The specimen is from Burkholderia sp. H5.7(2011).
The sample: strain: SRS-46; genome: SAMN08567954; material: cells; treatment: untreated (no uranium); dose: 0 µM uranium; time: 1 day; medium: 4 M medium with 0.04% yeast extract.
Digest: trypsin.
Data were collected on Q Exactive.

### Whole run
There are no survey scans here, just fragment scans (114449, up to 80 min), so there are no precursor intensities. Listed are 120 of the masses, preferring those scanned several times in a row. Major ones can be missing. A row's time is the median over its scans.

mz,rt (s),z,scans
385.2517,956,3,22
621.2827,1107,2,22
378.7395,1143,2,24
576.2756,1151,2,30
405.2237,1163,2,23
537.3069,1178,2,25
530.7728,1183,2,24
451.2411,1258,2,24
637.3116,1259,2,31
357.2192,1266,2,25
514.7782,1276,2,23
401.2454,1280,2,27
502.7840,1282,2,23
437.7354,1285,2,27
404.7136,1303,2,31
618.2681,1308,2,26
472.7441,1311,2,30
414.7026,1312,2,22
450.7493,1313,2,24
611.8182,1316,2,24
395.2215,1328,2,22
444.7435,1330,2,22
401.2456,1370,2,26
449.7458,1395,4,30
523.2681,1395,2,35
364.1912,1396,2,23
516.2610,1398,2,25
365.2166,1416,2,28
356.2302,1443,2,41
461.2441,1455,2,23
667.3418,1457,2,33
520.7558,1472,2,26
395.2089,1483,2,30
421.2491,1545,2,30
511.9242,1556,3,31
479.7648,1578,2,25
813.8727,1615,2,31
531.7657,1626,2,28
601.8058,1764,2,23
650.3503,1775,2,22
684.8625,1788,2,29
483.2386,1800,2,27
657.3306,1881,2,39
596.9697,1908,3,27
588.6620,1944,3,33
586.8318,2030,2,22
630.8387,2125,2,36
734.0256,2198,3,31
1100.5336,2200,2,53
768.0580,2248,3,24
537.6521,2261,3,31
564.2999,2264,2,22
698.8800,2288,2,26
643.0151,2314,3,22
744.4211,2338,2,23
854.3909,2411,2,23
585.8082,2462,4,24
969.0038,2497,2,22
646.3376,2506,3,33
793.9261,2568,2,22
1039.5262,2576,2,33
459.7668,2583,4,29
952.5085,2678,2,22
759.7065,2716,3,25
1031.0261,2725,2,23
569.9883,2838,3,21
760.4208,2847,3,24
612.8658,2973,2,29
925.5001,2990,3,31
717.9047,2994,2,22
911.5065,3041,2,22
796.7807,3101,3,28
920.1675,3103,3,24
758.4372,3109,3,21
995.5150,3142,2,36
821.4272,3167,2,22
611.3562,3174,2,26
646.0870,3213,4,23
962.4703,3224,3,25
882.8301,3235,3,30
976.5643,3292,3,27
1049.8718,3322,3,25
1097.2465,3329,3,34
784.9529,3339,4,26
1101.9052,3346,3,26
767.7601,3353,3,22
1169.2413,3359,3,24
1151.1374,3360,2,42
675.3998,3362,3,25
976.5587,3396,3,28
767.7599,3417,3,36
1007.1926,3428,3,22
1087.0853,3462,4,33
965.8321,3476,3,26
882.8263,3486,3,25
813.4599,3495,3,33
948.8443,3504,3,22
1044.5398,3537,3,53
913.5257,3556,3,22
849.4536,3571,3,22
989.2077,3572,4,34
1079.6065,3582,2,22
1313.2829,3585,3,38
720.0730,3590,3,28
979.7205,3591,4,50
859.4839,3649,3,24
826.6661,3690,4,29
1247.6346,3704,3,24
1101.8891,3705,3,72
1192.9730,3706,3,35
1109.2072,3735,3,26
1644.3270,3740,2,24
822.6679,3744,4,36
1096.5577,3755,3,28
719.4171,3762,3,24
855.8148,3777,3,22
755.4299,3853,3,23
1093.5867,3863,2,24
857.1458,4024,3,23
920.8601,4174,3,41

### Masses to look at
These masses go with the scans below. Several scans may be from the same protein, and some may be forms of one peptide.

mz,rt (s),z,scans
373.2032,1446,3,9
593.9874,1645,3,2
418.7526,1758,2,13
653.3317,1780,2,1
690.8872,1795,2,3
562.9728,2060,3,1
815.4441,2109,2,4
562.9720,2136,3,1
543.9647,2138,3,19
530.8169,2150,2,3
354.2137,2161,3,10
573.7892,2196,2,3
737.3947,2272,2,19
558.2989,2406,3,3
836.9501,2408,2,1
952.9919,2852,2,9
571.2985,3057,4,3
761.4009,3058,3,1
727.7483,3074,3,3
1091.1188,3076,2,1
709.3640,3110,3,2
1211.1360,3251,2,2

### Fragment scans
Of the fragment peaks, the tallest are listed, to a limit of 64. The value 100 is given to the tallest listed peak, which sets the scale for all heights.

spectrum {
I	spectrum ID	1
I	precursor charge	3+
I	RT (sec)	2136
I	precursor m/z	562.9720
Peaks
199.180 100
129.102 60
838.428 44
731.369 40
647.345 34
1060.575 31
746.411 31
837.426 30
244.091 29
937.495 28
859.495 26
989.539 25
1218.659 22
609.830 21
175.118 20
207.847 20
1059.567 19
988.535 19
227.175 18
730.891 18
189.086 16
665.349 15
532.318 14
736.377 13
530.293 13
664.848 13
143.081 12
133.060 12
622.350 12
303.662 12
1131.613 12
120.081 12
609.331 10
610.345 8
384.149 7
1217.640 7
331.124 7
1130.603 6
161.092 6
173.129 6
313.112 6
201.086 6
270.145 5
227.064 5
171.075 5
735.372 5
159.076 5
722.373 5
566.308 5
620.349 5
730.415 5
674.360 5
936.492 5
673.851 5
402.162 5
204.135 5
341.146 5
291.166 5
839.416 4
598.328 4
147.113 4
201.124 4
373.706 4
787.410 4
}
Peak assignments:
y1: 175.118
y4: 532.318
y5: 647.345
y6: 746.411
y6^2: 373.706
y7: 859.495
y8: 988.535
y9: 1059.567
y9^2: 530.293
y10: 1130.603
y11: 1217.640
y11^2: 609.331
y14^2: 787.410
b2: 227.175
y12-NH3^2: 664.848
a2: 199.180
int DQS-H2O: 313.112
int DQS: 331.124
int DQSA: 402.162
y12-NH3^2 13C: 665.349
ID: LIDQSAAEIVDTAK[Carbamidomethyl]R
How sure: 70%
Competing matches: something else (prob. 30%)
From: Small ribosomal subunit protein uS10 (rpsJ, A0A081V0Y7, Burkholderia cepacia), if the peptide is right

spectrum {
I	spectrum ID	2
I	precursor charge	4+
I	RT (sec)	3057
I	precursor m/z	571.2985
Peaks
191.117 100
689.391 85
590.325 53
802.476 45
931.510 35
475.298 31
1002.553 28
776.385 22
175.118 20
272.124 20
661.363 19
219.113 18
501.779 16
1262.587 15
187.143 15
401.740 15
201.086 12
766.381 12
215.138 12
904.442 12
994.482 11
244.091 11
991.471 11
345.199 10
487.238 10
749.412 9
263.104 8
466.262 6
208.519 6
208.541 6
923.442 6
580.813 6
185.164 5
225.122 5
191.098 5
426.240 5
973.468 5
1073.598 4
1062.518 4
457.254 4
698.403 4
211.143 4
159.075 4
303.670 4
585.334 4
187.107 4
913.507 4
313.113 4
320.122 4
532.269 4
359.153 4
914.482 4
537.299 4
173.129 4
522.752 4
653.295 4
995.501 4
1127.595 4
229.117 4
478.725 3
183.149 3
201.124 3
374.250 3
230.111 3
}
Peak assignments:
y1: 175.118
y3: 374.250
y4: 475.298
y5: 590.325
y6: 689.391
y6^2: 345.199
y7: 802.476
y7^2: 401.740
y8: 931.510
y8^2: 466.262
y9: 1002.553
y9^2: 501.779
y10: 1073.598
y10^2: 537.299
y11^2: 580.813
b2: 219.113
b5: 653.295
b6: 766.381
b8: 994.482
b16^2: 904.442
y8-H2O: 913.507
y8-NH3: 914.482
y8-H2O^2: 457.254
a2: 191.117
int SA: 159.075
int AE: 201.086
int ID-CO: 201.124
int ID: 229.117
int SAA: 230.111
int DQ: 244.091
int FD: 263.104
int AAE: 272.124
int SAAE: 359.153
ID: AFDYRLIDQSAAEIVDTAKR
How sure: 99%
From: Small ribosomal subunit protein uS10 (rpsJ, A0A081V0Y7, Burkholderia cepacia)

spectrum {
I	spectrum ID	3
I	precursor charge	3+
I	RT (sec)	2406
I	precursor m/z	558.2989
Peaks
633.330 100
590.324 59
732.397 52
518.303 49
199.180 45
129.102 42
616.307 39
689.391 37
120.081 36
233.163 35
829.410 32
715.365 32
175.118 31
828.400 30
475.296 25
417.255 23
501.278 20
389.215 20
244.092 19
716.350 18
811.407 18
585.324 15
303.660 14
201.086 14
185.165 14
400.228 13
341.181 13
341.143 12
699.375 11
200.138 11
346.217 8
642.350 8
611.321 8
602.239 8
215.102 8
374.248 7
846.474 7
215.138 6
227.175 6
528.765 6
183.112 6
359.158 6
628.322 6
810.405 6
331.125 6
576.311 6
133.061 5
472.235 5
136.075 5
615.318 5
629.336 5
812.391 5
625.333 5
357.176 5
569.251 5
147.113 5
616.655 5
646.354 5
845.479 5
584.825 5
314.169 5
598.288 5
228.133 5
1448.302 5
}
Peak assignments:
y1: 175.118
y2: 346.217
y3: 417.255
y4: 518.303
y5: 633.330
y6: 732.397
y7: 845.479
b2: 227.175
b6: 628.322
b8: 828.400
y3-NH3: 400.228
y4-NH3: 501.278
y5-H2O: 615.318
y5-NH3: 616.307
y6-NH3: 715.365
a2: 199.180
int AE: 201.086
int VD: 215.102
int DQ: 244.092
int AEI: 314.169
int DQS: 331.125
int IDQ: 357.176
int SAAE: 359.158
ID: LIDQSAAEIVDTAK[Carbamyl]R
How sure: 90%
From: Small ribosomal subunit protein uS10 (rpsJ, A0A081V0Y7, Burkholderia cepacia)

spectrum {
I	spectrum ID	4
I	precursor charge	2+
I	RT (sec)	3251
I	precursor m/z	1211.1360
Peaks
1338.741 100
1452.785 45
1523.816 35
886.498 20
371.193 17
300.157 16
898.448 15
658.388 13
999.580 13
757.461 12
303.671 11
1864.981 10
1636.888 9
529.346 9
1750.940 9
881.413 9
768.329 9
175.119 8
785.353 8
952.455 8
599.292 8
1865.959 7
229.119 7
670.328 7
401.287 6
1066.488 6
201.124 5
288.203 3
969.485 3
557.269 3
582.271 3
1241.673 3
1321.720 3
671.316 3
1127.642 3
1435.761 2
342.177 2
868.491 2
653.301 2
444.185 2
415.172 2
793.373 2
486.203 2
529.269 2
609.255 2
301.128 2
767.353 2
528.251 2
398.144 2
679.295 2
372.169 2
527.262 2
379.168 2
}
Peak assignments: no ion series assigned
ID: no reliable match

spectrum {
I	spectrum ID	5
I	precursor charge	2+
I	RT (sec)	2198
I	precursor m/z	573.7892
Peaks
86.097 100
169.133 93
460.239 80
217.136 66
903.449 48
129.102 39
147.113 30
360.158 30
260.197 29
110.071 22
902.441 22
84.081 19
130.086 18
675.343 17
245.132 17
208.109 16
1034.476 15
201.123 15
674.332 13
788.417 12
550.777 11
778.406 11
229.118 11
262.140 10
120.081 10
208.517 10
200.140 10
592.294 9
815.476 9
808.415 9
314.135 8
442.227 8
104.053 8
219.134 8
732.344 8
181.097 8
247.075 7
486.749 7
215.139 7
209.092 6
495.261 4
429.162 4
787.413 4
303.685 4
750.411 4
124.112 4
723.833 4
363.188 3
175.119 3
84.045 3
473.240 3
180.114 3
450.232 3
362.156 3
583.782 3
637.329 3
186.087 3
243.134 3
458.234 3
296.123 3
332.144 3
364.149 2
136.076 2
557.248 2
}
Peak assignments:
y1: 147.113
y2: 262.140
y3: 363.188
y4: 460.239
y6: 674.332
y7: 787.413
y8: 902.441
b2: 245.132
b3: 360.158
b4: 473.240
y1-H2O: 129.102
y1-NH3: 130.086
y4-H2O: 442.227
y5-H2O: 557.248
a2: 217.136
int DI-CO: 201.123
int DI: 229.118
int MD: 247.075
int DPT-H2O: 296.123
int DPT: 314.135
int DPTD: 429.162
imm K-NH3: 84.081
imm L/I: 86.097
imm M: 104.053
ID: LMDIVDPTDK
How sure: 99%
From: Small ribosomal subunit protein uS10 (rpsJ, A0A081V0Y7, Burkholderia cepacia)

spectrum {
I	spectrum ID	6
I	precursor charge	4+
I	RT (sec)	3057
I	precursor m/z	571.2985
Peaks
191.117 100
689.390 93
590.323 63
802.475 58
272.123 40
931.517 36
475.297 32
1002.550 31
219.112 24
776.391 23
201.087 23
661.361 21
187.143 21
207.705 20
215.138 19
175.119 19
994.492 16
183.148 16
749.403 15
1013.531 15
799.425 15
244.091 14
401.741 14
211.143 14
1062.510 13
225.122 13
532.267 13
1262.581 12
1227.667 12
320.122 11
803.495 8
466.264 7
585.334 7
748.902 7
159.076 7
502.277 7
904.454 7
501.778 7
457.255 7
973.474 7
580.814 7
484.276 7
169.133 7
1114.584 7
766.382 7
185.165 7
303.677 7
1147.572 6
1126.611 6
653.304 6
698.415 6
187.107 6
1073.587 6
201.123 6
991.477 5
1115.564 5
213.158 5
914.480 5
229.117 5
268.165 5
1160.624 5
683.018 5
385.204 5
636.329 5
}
The same precursor as scan 2 and at about the same time. Recurring here: scan 2's y7, y7^2, y8, y8^2, y9, y9^2, y10 and y11^2.
Peak assignments:
y1: 175.119
y4: 475.297
y5: 590.323
y6: 689.390
y7: 802.475
y7^2: 401.741
y7^3: 268.165
y8: 931.517
y8^2: 466.264
y9: 1002.550
y9^2: 501.778
y10: 1073.587
y11: 1160.624
y11^2: 580.814
b2: 219.112
b5: 653.304
b6: 766.382
b8: 994.492
b16^2: 904.454
y8-NH3: 914.480
y8-H2O^2: 457.255
y12-NH3^2: 636.329
a2: 191.117
int SA: 159.076
int IV-CO: 185.165
int AE: 201.087
int ID-CO: 201.123
int IV: 213.158
int ID: 229.117
int DQ: 244.091
int AAE: 272.123
int AAEI: 385.204
y9^2 13C: 502.277
ID: AFDYRLIDQSAAEIVDTAKR
How sure: 99%
From: Small ribosomal subunit protein uS10 (rpsJ, A0A081V0Y7, Burkholderia cepacia)

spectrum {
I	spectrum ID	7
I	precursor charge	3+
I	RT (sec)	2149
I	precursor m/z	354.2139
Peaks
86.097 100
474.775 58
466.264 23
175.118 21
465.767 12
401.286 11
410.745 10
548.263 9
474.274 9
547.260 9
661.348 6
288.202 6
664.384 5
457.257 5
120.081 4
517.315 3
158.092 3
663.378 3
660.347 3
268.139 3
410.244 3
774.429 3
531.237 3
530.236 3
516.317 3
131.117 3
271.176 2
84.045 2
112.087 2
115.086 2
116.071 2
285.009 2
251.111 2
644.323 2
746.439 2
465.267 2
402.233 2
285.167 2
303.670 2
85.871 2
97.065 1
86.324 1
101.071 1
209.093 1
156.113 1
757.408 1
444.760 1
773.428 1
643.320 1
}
Peak assignments:
y1: 175.118
y2: 288.202
y3: 401.286
y4: 516.317
y5: 663.378
y6^2: 410.244
y7^2: 474.274
b5: 660.347
b6: 773.428
y1-NH3: 158.092
y2-NH3: 271.176
y7-H2O^2: 465.267
b5-NH3: 643.320
int QR: 285.167
int QRFD: 547.260
imm Q-NH3: 84.045
imm L/I: 86.097
imm Q: 101.071
imm R-NH3: 112.087
imm F: 120.081
ID: IQRFDILR
How sure: 99%
From: Small ribosomal subunit protein uS10 (rpsJ, A0A081V0Y7, Burkholderia cepacia)

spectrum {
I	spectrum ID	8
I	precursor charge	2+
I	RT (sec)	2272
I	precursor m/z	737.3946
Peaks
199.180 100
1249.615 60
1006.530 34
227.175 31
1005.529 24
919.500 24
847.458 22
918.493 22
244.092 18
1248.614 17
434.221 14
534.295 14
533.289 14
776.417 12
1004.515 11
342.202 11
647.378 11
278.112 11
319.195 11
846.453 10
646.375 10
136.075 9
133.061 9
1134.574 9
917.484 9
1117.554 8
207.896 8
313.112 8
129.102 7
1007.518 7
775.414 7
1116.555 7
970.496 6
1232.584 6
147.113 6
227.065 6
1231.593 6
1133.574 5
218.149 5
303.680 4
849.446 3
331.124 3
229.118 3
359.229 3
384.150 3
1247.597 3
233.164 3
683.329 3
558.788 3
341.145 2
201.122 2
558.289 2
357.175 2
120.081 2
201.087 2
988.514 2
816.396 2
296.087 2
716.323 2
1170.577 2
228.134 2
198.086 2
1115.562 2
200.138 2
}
Compared with scan 3, the neutral mass is about 199.10 Da lighter. The peaks in common include scan 3's b2. Moved by the same mass: scan 3's y2 to 147.113 (y1 here), y3 to 218.149 (y2 here), y4 to 319.195 (y3 here), y5 to 434.221 (y4 here), y6 to 533.289 (y5 here).
Peak assignments:
y1: 147.113
y2: 218.149
y3: 319.195
y4: 434.221
y5: 533.289
y6: 646.375
y7: 775.414
y8: 846.453
y9: 917.484
y10: 1004.515
y12: 1247.597
b2: 227.175
b3: 342.202
y1-H2O: 129.102
y2-H2O: 200.138
y2-NH3: 201.122
y11-NH3: 1115.562
y11-NH3^2: 558.289
a2: 199.180
int DQS-H2O: 313.112
int DQS: 331.124
int IDQ: 357.175
y11-NH3^2 13C: 558.788
ID: LIDQSAAEIVDTAK
How sure: 99%
From: Small ribosomal subunit protein uS10 (rpsJ, A0A081V0Y7, Burkholderia cepacia)

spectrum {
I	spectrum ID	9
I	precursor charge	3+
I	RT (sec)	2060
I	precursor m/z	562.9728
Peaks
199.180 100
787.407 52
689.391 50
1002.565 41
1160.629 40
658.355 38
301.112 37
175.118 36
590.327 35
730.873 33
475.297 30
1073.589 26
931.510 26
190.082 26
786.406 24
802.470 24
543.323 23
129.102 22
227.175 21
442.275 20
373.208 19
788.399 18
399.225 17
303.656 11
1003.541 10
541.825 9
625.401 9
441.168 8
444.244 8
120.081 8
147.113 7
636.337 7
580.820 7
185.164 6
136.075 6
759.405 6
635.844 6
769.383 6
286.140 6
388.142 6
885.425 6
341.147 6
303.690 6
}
Relative to scan 2, this peptide measures about 595.27 Da lighter. Shared peaks include scan 2's y4, y5, y6, y7, y8, y9, y10 and y11^2.
Peak assignments:
y1: 175.118
y4: 475.297
y5: 590.327
y6: 689.391
y7: 802.470
y8: 931.510
y9: 1002.565
y10: 1073.589
y11: 1160.629
y11^2: 580.820
y13^2: 730.873
y14^2: 787.407
b2: 227.175
b3: 399.225
b8: 885.425
y12-H2O^2: 635.844
y12-NH3^2: 636.337
a2: 199.180
int ID[Carbamidomethyl]: 286.140
int D[Carbamidomethyl]Q: 301.112
int D[Carbamidomethyl]QS: 388.142
ID: LID[Carbamidomethyl]QSAAEIVDTAKR
How sure: 90%
From: Small ribosomal subunit protein uS10 (rpsJ, A0A081V0Y7, Burkholderia cepacia)

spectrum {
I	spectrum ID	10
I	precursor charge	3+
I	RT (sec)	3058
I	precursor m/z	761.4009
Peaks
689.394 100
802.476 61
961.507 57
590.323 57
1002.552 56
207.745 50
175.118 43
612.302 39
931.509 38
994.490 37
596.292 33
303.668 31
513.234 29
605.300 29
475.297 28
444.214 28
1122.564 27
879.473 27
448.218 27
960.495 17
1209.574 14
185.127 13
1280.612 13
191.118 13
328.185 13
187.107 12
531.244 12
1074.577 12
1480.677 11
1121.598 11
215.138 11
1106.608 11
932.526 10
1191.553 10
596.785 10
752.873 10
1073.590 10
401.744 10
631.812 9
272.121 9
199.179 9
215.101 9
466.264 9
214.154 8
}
The same neutral mass as scan 2, at another charge and at about the same time. The peaks in common include scan 2's y5, y6, y7, y7^2, y8, y8^2, y9 and y10.
Peak assignments:
y1: 175.118
y4: 475.297
y5: 590.323
y6: 689.394
y7: 802.476
y7^2: 401.744
y8: 931.509
y8^2: 466.264
y9: 1002.552
y10: 1073.590
b7: 879.473
b8: 994.490
b9: 1122.564
b10: 1209.574
b10^2: 605.300
b11: 1280.612
b13: 1480.677
b10-H2O^2: 596.292
b10-NH3^2: 596.785
b11-H2O^2: 631.812
a2: 191.118
int VD-CO: 187.107
int VD: 215.101
int AAE: 272.121
int IVD: 328.185
ID: AFDYRLIDQSAAEIVDTAKR
How sure: 99%
From: Small ribosomal subunit protein uS10 (rpsJ, A0A081V0Y7, Burkholderia cepacia)

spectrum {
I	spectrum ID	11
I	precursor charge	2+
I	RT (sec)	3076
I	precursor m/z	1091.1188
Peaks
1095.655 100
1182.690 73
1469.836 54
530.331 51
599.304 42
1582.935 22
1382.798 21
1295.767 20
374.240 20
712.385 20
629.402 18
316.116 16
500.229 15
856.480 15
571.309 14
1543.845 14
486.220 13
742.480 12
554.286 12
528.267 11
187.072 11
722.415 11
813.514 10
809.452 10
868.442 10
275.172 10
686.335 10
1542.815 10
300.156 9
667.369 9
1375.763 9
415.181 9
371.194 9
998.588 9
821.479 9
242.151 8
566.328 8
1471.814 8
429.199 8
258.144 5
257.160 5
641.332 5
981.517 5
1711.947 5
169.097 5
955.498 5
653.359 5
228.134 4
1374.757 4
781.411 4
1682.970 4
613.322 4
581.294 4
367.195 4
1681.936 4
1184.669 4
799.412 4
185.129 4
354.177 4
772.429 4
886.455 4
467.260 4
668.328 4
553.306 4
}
Peak assignments:
y2: 275.172
y3: 374.240
y5: 530.331
y6: 629.402
y7: 742.480
y8: 813.514
y10: 998.588
y11: 1095.655
y12: 1182.690
y13: 1295.767
y14: 1382.798
y15: 1469.836
y16: 1582.935
b2: 185.129
b3: 242.151
b4: 371.194
b5: 500.229
b6: 599.304
b7: 712.385
b8: 799.412
b9: 886.455
y2-H2O: 257.160
y2-NH3: 258.144
b6-H2O: 581.294
b8-H2O: 781.411
b9-H2O: 868.442
b10-H2O: 981.517
a6: 571.309
int GE: 187.072
int VQ: 228.134
int LGE: 300.156
int GEE: 316.116
int PGQA: 354.177
int GEEV: 415.181
int LGEE: 429.199
int PGQAL: 467.260
int PGQALV: 566.328
ID: ALGEEVISSLSPGQALVGVVQK
How sure: 99%
From: Signal recognition particle protein (ffh, A0AAU8UB45, Burkholderia ubonensis)

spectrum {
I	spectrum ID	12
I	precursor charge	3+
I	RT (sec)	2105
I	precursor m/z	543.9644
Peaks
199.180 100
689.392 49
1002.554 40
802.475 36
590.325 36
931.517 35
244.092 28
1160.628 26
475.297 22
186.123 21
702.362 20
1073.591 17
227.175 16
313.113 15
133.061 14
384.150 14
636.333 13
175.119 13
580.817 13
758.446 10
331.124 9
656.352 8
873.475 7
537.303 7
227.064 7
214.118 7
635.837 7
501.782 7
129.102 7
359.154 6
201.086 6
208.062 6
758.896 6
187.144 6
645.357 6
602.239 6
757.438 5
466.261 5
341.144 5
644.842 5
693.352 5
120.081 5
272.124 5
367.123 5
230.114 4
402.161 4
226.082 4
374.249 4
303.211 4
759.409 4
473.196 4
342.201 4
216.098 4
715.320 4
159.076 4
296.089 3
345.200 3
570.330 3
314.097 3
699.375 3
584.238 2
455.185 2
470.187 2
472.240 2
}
Against scan 9, this peptide measures about 57.03 Da lighter. The peaks in common include that scan's y5, y6, y7, y8, y9, y10, y11 and y11^2. Shifted by that mass, divided by the ion's charge: scan 9's b3 to 342.201, y13^2 to 702.362, y14^2 to 758.896.
Peak assignments:
y1: 175.119
y2: 303.211
y3: 374.249
y4: 475.297
y5: 590.325
y6: 689.392
y6^2: 345.200
y7: 802.475
y8: 931.517
y8^2: 466.261
y9: 1002.554
y9^2: 501.782
y10: 1073.591
y10^2: 537.303
y11: 1160.628
y11^2: 580.817
y12^2: 644.842
y13^2: 702.362
y14^2: 758.896
b2: 227.175
b3: 342.201
y12-H2O^2: 635.837
y12-NH3^2: 636.333
y13-H2O^2: 693.352
a2: 199.180
int SA: 159.076
int AE: 201.086
int QS: 216.098
int SAA: 230.114
int DQ: 244.092
int AAE: 272.124
int DQS-H2O: 313.113
int DQS: 331.124
int SAAE: 359.154
int DQSA: 402.161
ID: LIDQSAAEIVDTAKR
How sure: 99%
From: Small ribosomal subunit protein uS10 (rpsJ, A0A081V0Y7, Burkholderia cepacia)

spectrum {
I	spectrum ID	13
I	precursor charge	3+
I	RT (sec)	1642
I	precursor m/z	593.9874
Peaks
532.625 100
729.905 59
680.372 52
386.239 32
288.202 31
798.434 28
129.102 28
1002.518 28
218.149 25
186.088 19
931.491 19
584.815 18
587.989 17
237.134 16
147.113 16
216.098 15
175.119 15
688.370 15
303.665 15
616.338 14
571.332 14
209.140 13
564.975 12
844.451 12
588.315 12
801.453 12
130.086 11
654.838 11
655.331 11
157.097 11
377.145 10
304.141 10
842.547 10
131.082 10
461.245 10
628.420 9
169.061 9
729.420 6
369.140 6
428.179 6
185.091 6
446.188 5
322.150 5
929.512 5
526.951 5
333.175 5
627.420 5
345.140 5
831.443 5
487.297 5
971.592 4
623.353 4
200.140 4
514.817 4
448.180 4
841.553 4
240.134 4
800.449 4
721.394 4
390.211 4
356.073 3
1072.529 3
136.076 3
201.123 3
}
Peak assignments:
y1: 175.119
y2: 288.202
y7: 929.512
y10^2: 623.353
y11^2: 680.372
y12^2: 729.905
y13^2: 798.434
y13^3: 532.625
y14^3: 564.975
b2: 185.091
b3: 322.150
y12-NH3^2: 721.394
b3-H2O: 304.141
a2: 157.097
parent-H2O^3: 587.989
parent-NH3^3: 588.315
ID: SPHVNKTSRDQLEIR
How sure: 99%
From: Small ribosomal subunit protein uS10 (rpsJ, A0A081V0Y7, Burkholderia cepacia)
Probable second peptide in the scan: GQASDIEIQAR (2+, m/z 594.31): b2 186.088, y4 487.297, y5 616.338, y6 729.420, y7 844.451, y9 1002.518

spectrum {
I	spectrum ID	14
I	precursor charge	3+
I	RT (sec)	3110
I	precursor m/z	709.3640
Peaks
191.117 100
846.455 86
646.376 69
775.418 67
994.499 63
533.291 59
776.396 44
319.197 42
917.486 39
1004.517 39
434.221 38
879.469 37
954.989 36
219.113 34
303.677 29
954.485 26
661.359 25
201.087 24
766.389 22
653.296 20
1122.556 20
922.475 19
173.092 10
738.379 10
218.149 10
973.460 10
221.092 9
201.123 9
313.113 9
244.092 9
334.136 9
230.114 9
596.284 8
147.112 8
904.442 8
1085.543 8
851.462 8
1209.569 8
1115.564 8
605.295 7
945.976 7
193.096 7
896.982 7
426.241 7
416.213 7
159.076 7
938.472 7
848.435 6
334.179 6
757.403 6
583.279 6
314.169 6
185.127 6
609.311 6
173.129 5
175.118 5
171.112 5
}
Against scan 2, the neutral mass is about 156.09 Da lighter. Shared peaks include scan 2's b2, b5, b6, b8 and b16^2. Moved by the same mass: scan 2's y3 to 218.149 (y2 here), y4 to 319.197 (y3 here), y5 to 434.221 (y4 here), y6 to 533.291 (y5 here), y7 to 646.376 (y6 here).
Peak assignments:
y1: 147.112
y2: 218.149
y3: 319.197
y4: 434.221
y5: 533.291
y6: 646.376
y7: 775.418
y8: 846.455
y9: 917.486
y10: 1004.517
y16^2: 896.982
y17^2: 954.485
b2: 219.113
b3: 334.136
b5: 653.296
b6: 766.389
b7: 879.469
b8: 994.499
b9: 1122.556
b10: 1209.569
b10^2: 605.295
b16^2: 904.442
y2-NH3: 201.123
y4-H2O: 416.213
y7-H2O: 757.403
y11-NH3: 1115.564
b10-H2O^2: 596.284
b17-H2O^2: 945.976
a2: 191.117
int SA: 159.076
int TA: 173.092
int AE: 201.087
int SAA: 230.114
int DQ: 244.092
int AEI: 314.169
y17^2 13C: 954.989
ID: AFDYRLIDQSAAEIVDTAK
How sure: 99%
From: Small ribosomal subunit protein uS10 (rpsJ, A0A081V0Y7, Burkholderia cepacia)

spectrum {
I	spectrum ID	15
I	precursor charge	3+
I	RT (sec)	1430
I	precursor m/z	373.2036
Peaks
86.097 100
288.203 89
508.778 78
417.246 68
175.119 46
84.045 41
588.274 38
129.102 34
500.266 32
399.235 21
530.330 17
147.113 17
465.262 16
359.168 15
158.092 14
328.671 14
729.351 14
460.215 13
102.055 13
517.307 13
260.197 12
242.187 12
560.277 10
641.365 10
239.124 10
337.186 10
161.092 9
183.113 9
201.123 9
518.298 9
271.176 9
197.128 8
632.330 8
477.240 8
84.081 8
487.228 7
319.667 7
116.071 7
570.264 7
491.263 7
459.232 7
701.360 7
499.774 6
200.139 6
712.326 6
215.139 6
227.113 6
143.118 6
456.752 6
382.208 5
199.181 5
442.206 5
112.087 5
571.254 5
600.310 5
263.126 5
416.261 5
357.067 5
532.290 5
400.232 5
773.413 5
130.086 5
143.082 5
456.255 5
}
Peak assignments:
y1: 175.119
y2: 288.203
y3: 417.246
y4: 530.330
y6: 773.413
y7^2: 465.262
y8^2: 508.778
b4: 460.215
b5: 588.274
b6: 701.360
y1-NH3: 158.092
y2-NH3: 271.176
y3-H2O: 399.235
y5-NH3: 641.365
y7-H2O^2: 456.255
y7-NH3^2: 456.752
y8-H2O^2: 499.774
y8-NH3^2: 500.266
b4-H2O: 442.206
b5-H2O: 570.264
a2: 161.092
a5: 560.277
int SRD: 359.168
int SRDQ: 487.228
imm E-H2O: 84.045
imm L/I: 86.097
imm E: 102.055
imm R-NH3: 112.087
ID: TSRDQLEIR
How sure: 99%
From: Small ribosomal subunit protein uS10 (rpsJ, A0A081V0Y7, Burkholderia cepacia)

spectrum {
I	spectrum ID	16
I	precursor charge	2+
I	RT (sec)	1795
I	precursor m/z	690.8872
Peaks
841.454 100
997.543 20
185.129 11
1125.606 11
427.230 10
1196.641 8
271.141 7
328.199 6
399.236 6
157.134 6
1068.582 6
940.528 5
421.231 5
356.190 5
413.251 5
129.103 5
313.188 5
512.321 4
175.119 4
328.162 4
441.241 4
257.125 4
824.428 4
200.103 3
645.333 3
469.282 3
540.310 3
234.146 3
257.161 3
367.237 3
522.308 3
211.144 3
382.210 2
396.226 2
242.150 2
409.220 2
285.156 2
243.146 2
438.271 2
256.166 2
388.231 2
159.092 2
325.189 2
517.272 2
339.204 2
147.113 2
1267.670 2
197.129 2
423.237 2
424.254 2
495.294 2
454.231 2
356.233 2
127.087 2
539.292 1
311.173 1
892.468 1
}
Peak assignments:
y1: 175.119
y3: 388.231
y4: 517.272
y5: 645.333
y7: 841.454
y7^2: 421.231
y8: 940.528
y9: 997.543
y10: 1068.582
y11: 1125.606
y12: 1196.641
y13: 1267.670
b2: 185.129
b3: 256.166
b4: 313.188
b7: 540.310
y7-NH3: 824.428
b6-H2O: 423.237
b7-H2O: 522.308
a2: 157.134
a7: 512.321
int VP: 197.129
int AAG: 200.103
int AGAG: 257.125
int AAGA: 271.141
int GAGV: 285.156
int PVQ: 325.189
int VPVQ: 424.254
int PVQE: 454.231
ID: IAAGAGVPVQEVNR
How sure: 99%
From: Signal recognition particle protein (ffh, A0AAU8UB45, Burkholderia ubonensis)

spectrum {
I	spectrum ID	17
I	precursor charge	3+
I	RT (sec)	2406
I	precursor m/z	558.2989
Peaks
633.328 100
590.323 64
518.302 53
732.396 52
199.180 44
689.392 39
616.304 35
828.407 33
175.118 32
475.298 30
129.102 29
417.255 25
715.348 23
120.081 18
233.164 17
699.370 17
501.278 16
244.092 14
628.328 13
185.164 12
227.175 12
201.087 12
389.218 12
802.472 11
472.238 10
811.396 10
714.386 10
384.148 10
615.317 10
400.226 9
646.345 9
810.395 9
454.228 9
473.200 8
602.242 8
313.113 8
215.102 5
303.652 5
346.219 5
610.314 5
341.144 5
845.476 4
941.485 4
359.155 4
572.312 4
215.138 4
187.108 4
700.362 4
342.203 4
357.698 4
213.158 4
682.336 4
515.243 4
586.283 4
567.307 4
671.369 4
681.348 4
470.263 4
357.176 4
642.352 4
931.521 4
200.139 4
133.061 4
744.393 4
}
Same precursor as scan 3 and at about the same time. The peaks in common include scan 3's b8, y1, y2, y3, y4, y5, y6 and y7.
Peak assignments:
y1: 175.118
y2: 346.219
y3: 417.255
y4: 518.302
y5: 633.328
y6: 732.396
y7: 845.476
b2: 227.175
b3: 342.203
b4: 470.263
b6: 628.328
b7: 699.370
b8: 828.407
b9: 941.485
y3-NH3: 400.226
y4-NH3: 501.278
y5-H2O: 615.317
y5-NH3: 616.304
y6-H2O: 714.386
y6-H2O^2: 357.698
y13-NH3^2: 715.348
b6-H2O: 610.314
b7-H2O: 681.348
b7-NH3: 682.336
b8-H2O: 810.395
a2: 199.180
a7: 671.369
int IV-CO: 185.164
int VD-CO: 187.108
int AE: 201.087
int IV: 213.158
int VD: 215.102
int DQ: 244.092
int IDQ: 357.176
int SAAE: 359.155
ID: LIDQSAAEIVDTAK[Carbamyl]R
How sure: 90%
From: Small ribosomal subunit protein uS10 (rpsJ, A0A081V0Y7, Burkholderia cepacia)

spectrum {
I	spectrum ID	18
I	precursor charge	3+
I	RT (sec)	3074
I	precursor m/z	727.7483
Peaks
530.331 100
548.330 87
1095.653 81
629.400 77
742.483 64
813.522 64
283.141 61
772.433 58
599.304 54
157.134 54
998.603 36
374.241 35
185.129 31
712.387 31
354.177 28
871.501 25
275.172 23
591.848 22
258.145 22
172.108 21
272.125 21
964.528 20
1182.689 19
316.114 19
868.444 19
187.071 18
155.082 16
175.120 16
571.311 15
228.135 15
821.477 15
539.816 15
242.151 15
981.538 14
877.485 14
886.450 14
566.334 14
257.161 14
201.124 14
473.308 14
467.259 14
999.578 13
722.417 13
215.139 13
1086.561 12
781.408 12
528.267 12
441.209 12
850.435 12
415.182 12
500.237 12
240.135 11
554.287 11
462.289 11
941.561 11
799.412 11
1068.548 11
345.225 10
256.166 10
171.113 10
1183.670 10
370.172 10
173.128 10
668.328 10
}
The same neutral mass as scan 11, at another charge and at about the same time. Shared peaks include scan 11's y3, y5, y6, y7, y8, y10, y11 and y12.
Peak assignments:
y2: 275.172
y3: 374.241
y4: 473.308
y5: 530.331
y6: 629.400
y7: 742.483
y8: 813.522
y10: 998.603
y11: 1095.653
y11^2: 548.330
y12: 1182.689
y12^2: 591.848
b2: 185.129
b3: 242.151
b5: 500.237
b6: 599.304
b7: 712.387
b9: 886.450
b11: 1086.561
y2-H2O: 257.161
y2-NH3: 258.145
y11-NH3^2: 539.816
b8-H2O: 781.408
b9-H2O: 868.444
a2: 157.134
a6: 571.311
int PG: 155.082
int LG: 171.113
int IS-CO: 173.128
int GE: 187.071
int IS: 201.124
int VQ: 228.135
int VGV: 256.166
int PGQ: 283.141
int GEE: 316.114
int PGQA: 354.177
int SPGQ: 370.172
int GEEV: 415.182
int PGQAL: 467.259
int PGQALV: 566.334
ID: ALGEEVISSLSPGQALVGVVQK
How sure: 99%
From: Signal recognition particle protein (ffh, A0AAU8UB45, Burkholderia ubonensis)

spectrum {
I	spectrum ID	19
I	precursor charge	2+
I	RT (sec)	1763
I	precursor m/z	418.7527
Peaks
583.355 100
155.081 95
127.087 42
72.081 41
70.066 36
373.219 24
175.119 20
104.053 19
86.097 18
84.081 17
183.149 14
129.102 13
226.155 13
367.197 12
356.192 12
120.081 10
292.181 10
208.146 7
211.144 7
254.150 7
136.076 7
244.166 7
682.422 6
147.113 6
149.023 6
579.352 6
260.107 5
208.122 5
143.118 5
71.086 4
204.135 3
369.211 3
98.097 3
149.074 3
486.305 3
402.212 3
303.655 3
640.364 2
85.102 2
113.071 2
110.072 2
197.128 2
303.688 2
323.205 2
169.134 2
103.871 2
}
Peak assignments:
y1: 175.119
y3: 373.219
y4: 486.305
y5: 583.355
y5^2: 292.181
y6: 682.422
b2: 155.081
b3: 254.150
y3-NH3: 356.192
a2: 127.087
a3: 226.155
int PV-CO: 169.134
int PL-CO: 183.149
int PV: 197.128
int PL: 211.144
imm P: 70.066
imm V: 72.081
imm L/I: 86.097
ID: GPVPLPTR
How sure: 99%
From: Small ribosomal subunit protein uS10 (rpsJ, A0A081V0Y7, Burkholderia cepacia)

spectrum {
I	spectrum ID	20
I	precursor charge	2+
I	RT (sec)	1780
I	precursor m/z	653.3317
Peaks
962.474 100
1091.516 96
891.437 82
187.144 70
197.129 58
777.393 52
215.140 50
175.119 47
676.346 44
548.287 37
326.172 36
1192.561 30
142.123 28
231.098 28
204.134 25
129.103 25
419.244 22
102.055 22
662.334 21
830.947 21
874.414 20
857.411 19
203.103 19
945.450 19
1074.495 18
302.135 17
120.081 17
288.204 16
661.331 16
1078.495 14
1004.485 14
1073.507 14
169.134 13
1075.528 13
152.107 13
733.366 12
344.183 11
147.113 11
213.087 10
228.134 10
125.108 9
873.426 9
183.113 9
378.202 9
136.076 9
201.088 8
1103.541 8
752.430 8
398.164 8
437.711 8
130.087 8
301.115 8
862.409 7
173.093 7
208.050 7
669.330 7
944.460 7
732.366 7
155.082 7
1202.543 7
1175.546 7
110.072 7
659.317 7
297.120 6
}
Peak assignments:
y1: 175.119
y2: 288.204
y3: 419.244
y4: 548.287
y5: 676.346
y6: 777.393
y7: 891.437
y8: 962.474
y9: 1091.516
y10: 1192.561
b2: 215.140
b3: 344.183
y5-NH3: 659.317
y7-H2O: 873.426
y7-NH3: 874.414
y7-NH3^2: 437.711
y8-H2O: 944.460
y8-NH3: 945.450
y9-H2O: 1073.507
y9-NH3: 1074.495
y10-NH3: 1175.546
b2-H2O: 197.129
b3-H2O: 326.172
a2: 187.144
int EA-CO: 173.093
int EA: 201.088
int TE-CO: 203.103
int TE-H2O: 213.087
int TE: 231.098
int TEA: 302.135
imm E: 102.055
ID: LTEANTQEMLR
How sure: 99%
From: Signal recognition particle protein (ffh, A0AAU8UB45, Burkholderia ubonensis)

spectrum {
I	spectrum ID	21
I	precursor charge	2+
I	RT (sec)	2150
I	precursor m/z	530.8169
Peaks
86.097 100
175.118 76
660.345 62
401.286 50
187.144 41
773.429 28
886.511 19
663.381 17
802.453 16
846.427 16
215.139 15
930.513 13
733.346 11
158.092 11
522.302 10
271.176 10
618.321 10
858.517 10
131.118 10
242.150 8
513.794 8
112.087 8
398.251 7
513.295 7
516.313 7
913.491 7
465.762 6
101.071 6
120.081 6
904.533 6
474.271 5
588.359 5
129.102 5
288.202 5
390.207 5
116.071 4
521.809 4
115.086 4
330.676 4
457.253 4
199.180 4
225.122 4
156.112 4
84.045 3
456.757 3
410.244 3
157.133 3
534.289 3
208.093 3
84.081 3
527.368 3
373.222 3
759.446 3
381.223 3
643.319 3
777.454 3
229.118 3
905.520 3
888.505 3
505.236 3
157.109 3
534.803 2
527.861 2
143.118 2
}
The same neutral mass as scan 7, at another charge and at about the same time. The peaks in common include that scan's b6, y1, y2, y3, y4, y5, y6^2 and y7^2.
Peak assignments:
y1: 175.118
y2: 288.202
y3: 401.286
y4: 516.313
y5: 663.381
y6^2: 410.244
y7^2: 474.271
b2: 242.150
b3: 398.251
b5: 660.345
b5^2: 330.676
b6: 773.429
b7: 886.511
y1-H2O: 157.109
y1-NH3: 158.092
y2-NH3: 271.176
y6-NH3: 802.453
y7-NH3: 930.513
y7-NH3^2: 465.762
b2-NH3: 225.122
b3-NH3: 381.223
b5-NH3: 643.319
a7: 858.517
parent-H2O^2: 521.809
parent-NH3^2: 522.302
int DI: 229.118
imm Q-NH3: 84.045
imm L/I: 86.097
imm Q: 101.071
imm R-NH3: 112.087
imm F: 120.081
ID: IQRFDILR
How sure: 99%
From: Small ribosomal subunit protein uS10 (rpsJ, A0A081V0Y7, Burkholderia cepacia)
Probable second peptide in the scan: TLLDIDNTR (2+, m/z 530.79): b2 215.139, y3 390.207, y4 505.236, y5 618.321, y6 733.346, y7 846.427

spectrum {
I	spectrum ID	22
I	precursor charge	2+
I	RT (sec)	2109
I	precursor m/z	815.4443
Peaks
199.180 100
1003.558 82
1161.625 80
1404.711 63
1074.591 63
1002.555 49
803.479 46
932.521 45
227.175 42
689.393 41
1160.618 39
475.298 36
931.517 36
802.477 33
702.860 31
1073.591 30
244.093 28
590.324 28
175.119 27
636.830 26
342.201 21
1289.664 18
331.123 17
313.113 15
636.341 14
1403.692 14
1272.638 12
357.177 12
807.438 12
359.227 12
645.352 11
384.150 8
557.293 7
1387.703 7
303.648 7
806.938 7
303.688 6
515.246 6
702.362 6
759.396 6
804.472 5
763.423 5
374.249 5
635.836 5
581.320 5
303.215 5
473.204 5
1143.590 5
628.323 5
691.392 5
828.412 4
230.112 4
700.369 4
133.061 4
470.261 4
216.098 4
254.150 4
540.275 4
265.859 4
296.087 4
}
Same neutral mass as scan 12, in a different charge state and at about the same time. Shared peaks include scan 12's y5, y6, y7, y8, y9, y10, y11 and y13^2.
Peak assignments:
y1: 175.119
y2: 303.215
y3: 374.249
y4: 475.298
y5: 590.324
y6: 689.393
y7: 802.477
y8: 931.517
y9: 1002.555
y10: 1073.591
y11: 1160.618
y13: 1403.692
y13^2: 702.362
b2: 227.175
b3: 342.201
b4: 470.261
b5: 557.293
b6: 628.323
b8: 828.412
y11-NH3: 1143.590
y12-H2O^2: 635.836
y12-NH3^2: 636.341
a2: 199.180
parent-NH3^2: 806.938
int QS: 216.098
int SAA: 230.112
int DQ: 244.093
int DQS-H2O: 313.113
int DQS: 331.123
int IDQ: 357.177
parent-NH3^2 13C: 807.438
ID: LIDQSAAEIVDTAKR
How sure: 99%
From: Small ribosomal subunit protein uS10 (rpsJ, A0A081V0Y7, Burkholderia cepacia)

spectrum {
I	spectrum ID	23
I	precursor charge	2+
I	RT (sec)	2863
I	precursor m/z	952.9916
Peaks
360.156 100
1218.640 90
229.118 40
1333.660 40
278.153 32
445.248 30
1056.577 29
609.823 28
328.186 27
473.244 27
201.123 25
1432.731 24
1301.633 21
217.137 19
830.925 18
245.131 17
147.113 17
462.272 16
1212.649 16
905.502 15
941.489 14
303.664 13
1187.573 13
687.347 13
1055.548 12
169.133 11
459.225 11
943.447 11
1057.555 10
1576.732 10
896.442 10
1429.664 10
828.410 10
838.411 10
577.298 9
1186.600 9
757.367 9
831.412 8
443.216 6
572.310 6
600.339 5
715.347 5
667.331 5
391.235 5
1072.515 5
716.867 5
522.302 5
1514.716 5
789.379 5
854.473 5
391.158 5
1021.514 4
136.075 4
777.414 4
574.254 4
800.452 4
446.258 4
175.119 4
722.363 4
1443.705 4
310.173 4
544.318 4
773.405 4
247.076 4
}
Against scan 5, this peptide measures about 758.40 Da heavier. Recurring here: that scan's b2, b3, b4 and y1. Moved by the same mass: that scan's y4 to 1218.640 (y11 here), y6 to 1432.731 (y13 here).
Peak assignments:
y1: 147.113
y2: 278.153
y3: 391.235
y4: 462.272
y5: 577.298
y7: 777.414
y8: 905.502
y11: 1218.640
y11^2: 609.823
y12: 1333.660
y12^2: 667.331
y13: 1432.731
y13^2: 716.867
y14^2: 773.405
y15^2: 830.925
y16^2: 896.442
b2: 245.131
b3: 360.156
b4: 473.244
b5: 572.310
b6: 687.347
b13: 1443.705
b13^2: 722.363
b14: 1514.716
y4-NH3: 445.248
a2: 217.137
a5: 544.318
int TV: 201.123
int DI: 229.118
int MD: 247.076
int DIV: 328.186
int DIVD: 443.216
int MDIV: 459.225
ID: LMDIVDPTDKTVDALMK
How sure: 99%
From: Small ribosomal subunit protein uS10 (rpsJ, A0A081V0Y7, Burkholderia cepacia)

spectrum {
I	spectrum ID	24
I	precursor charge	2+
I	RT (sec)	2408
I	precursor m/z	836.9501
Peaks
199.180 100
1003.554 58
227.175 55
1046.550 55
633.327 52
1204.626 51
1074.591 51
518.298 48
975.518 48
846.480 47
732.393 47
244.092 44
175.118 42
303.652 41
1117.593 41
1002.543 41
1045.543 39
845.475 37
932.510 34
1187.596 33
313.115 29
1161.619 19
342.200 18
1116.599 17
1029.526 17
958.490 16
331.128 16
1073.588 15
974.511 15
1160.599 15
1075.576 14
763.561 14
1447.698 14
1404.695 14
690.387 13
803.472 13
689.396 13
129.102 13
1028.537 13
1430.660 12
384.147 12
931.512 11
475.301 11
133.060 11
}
Same neutral mass as scan 3, in a different charge state and at about the same time. Recurring here: that scan's b2, y1, y4, y5, y6 and y7.
Peak assignments:
y1: 175.118
y4: 518.298
y5: 633.327
y6: 732.393
y7: 845.475
y8: 974.511
y9: 1045.543
y10: 1116.599
b2: 227.175
b3: 342.200
y9-NH3: 1028.537
a2: 199.180
ID: LIDQSAAEIVDTAK[Carbamyl]R
How sure: 90%
From: Small ribosomal subunit protein uS10 (rpsJ, A0A081V0Y7, Burkholderia cepacia)

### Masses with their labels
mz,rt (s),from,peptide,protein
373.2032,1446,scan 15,TSRDQLEIR,rpsJ
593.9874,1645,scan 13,SPHVNKTSRDQLEIR,rpsJ
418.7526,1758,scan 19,GPVPLPTR,rpsJ
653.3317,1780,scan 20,LTEANTQEMLR,ffh
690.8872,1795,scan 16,IAAGAGVPVQEVNR,ffh
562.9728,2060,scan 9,LID[Carbamidomethyl]QSAAEIVDTAKR,rpsJ
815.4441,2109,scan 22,LIDQSAAEIVDTAKR,rpsJ
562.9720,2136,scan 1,LIDQSAAEIVDTAK[Carbamidomethyl]R (uncertain),"rpsJ, if the peptide is right"
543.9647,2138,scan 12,LIDQSAAEIVDTAKR,rpsJ
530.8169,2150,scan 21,IQRFDILR,rpsJ
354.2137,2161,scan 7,IQRFDILR,rpsJ
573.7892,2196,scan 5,LMDIVDPTDK,rpsJ
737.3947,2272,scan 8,LIDQSAAEIVDTAK,rpsJ
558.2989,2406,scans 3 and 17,LIDQSAAEIVDTAK[Carbamyl]R,rpsJ
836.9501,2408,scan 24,LIDQSAAEIVDTAK[Carbamyl]R,rpsJ
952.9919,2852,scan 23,LMDIVDPTDKTVDALMK,rpsJ
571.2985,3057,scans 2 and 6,AFDYRLIDQSAAEIVDTAKR,rpsJ
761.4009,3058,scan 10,AFDYRLIDQSAAEIVDTAKR,rpsJ
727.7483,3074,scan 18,ALGEEVISSLSPGQALVGVVQK,ffh
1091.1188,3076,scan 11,ALGEEVISSLSPGQALVGVVQK,ffh
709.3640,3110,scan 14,AFDYRLIDQSAAEIVDTAK,rpsJ
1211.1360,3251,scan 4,no label,-

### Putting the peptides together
- Scans 2, 3, 5, 6, 7, 8, 9, 10, 12, 13, 14, 15, 17, 19, 21, 22, 23 and 24: 10 peptides of Small ribosomal subunit protein uS10 (rpsJ, A0A081V0Y7, Burkholderia cepacia). These scans cover residues 12-31, 38-68 and 73-89 of its 103 residues. Scan 1 may belong here too.
- Scans 11, 16, 18 and 20: 3 peptides of Signal recognition particle protein (ffh, A0AAU8UB45, Burkholderia ubonensis). These scans cover residues 22-32, 59-80 and 407-420 of its 455 residues.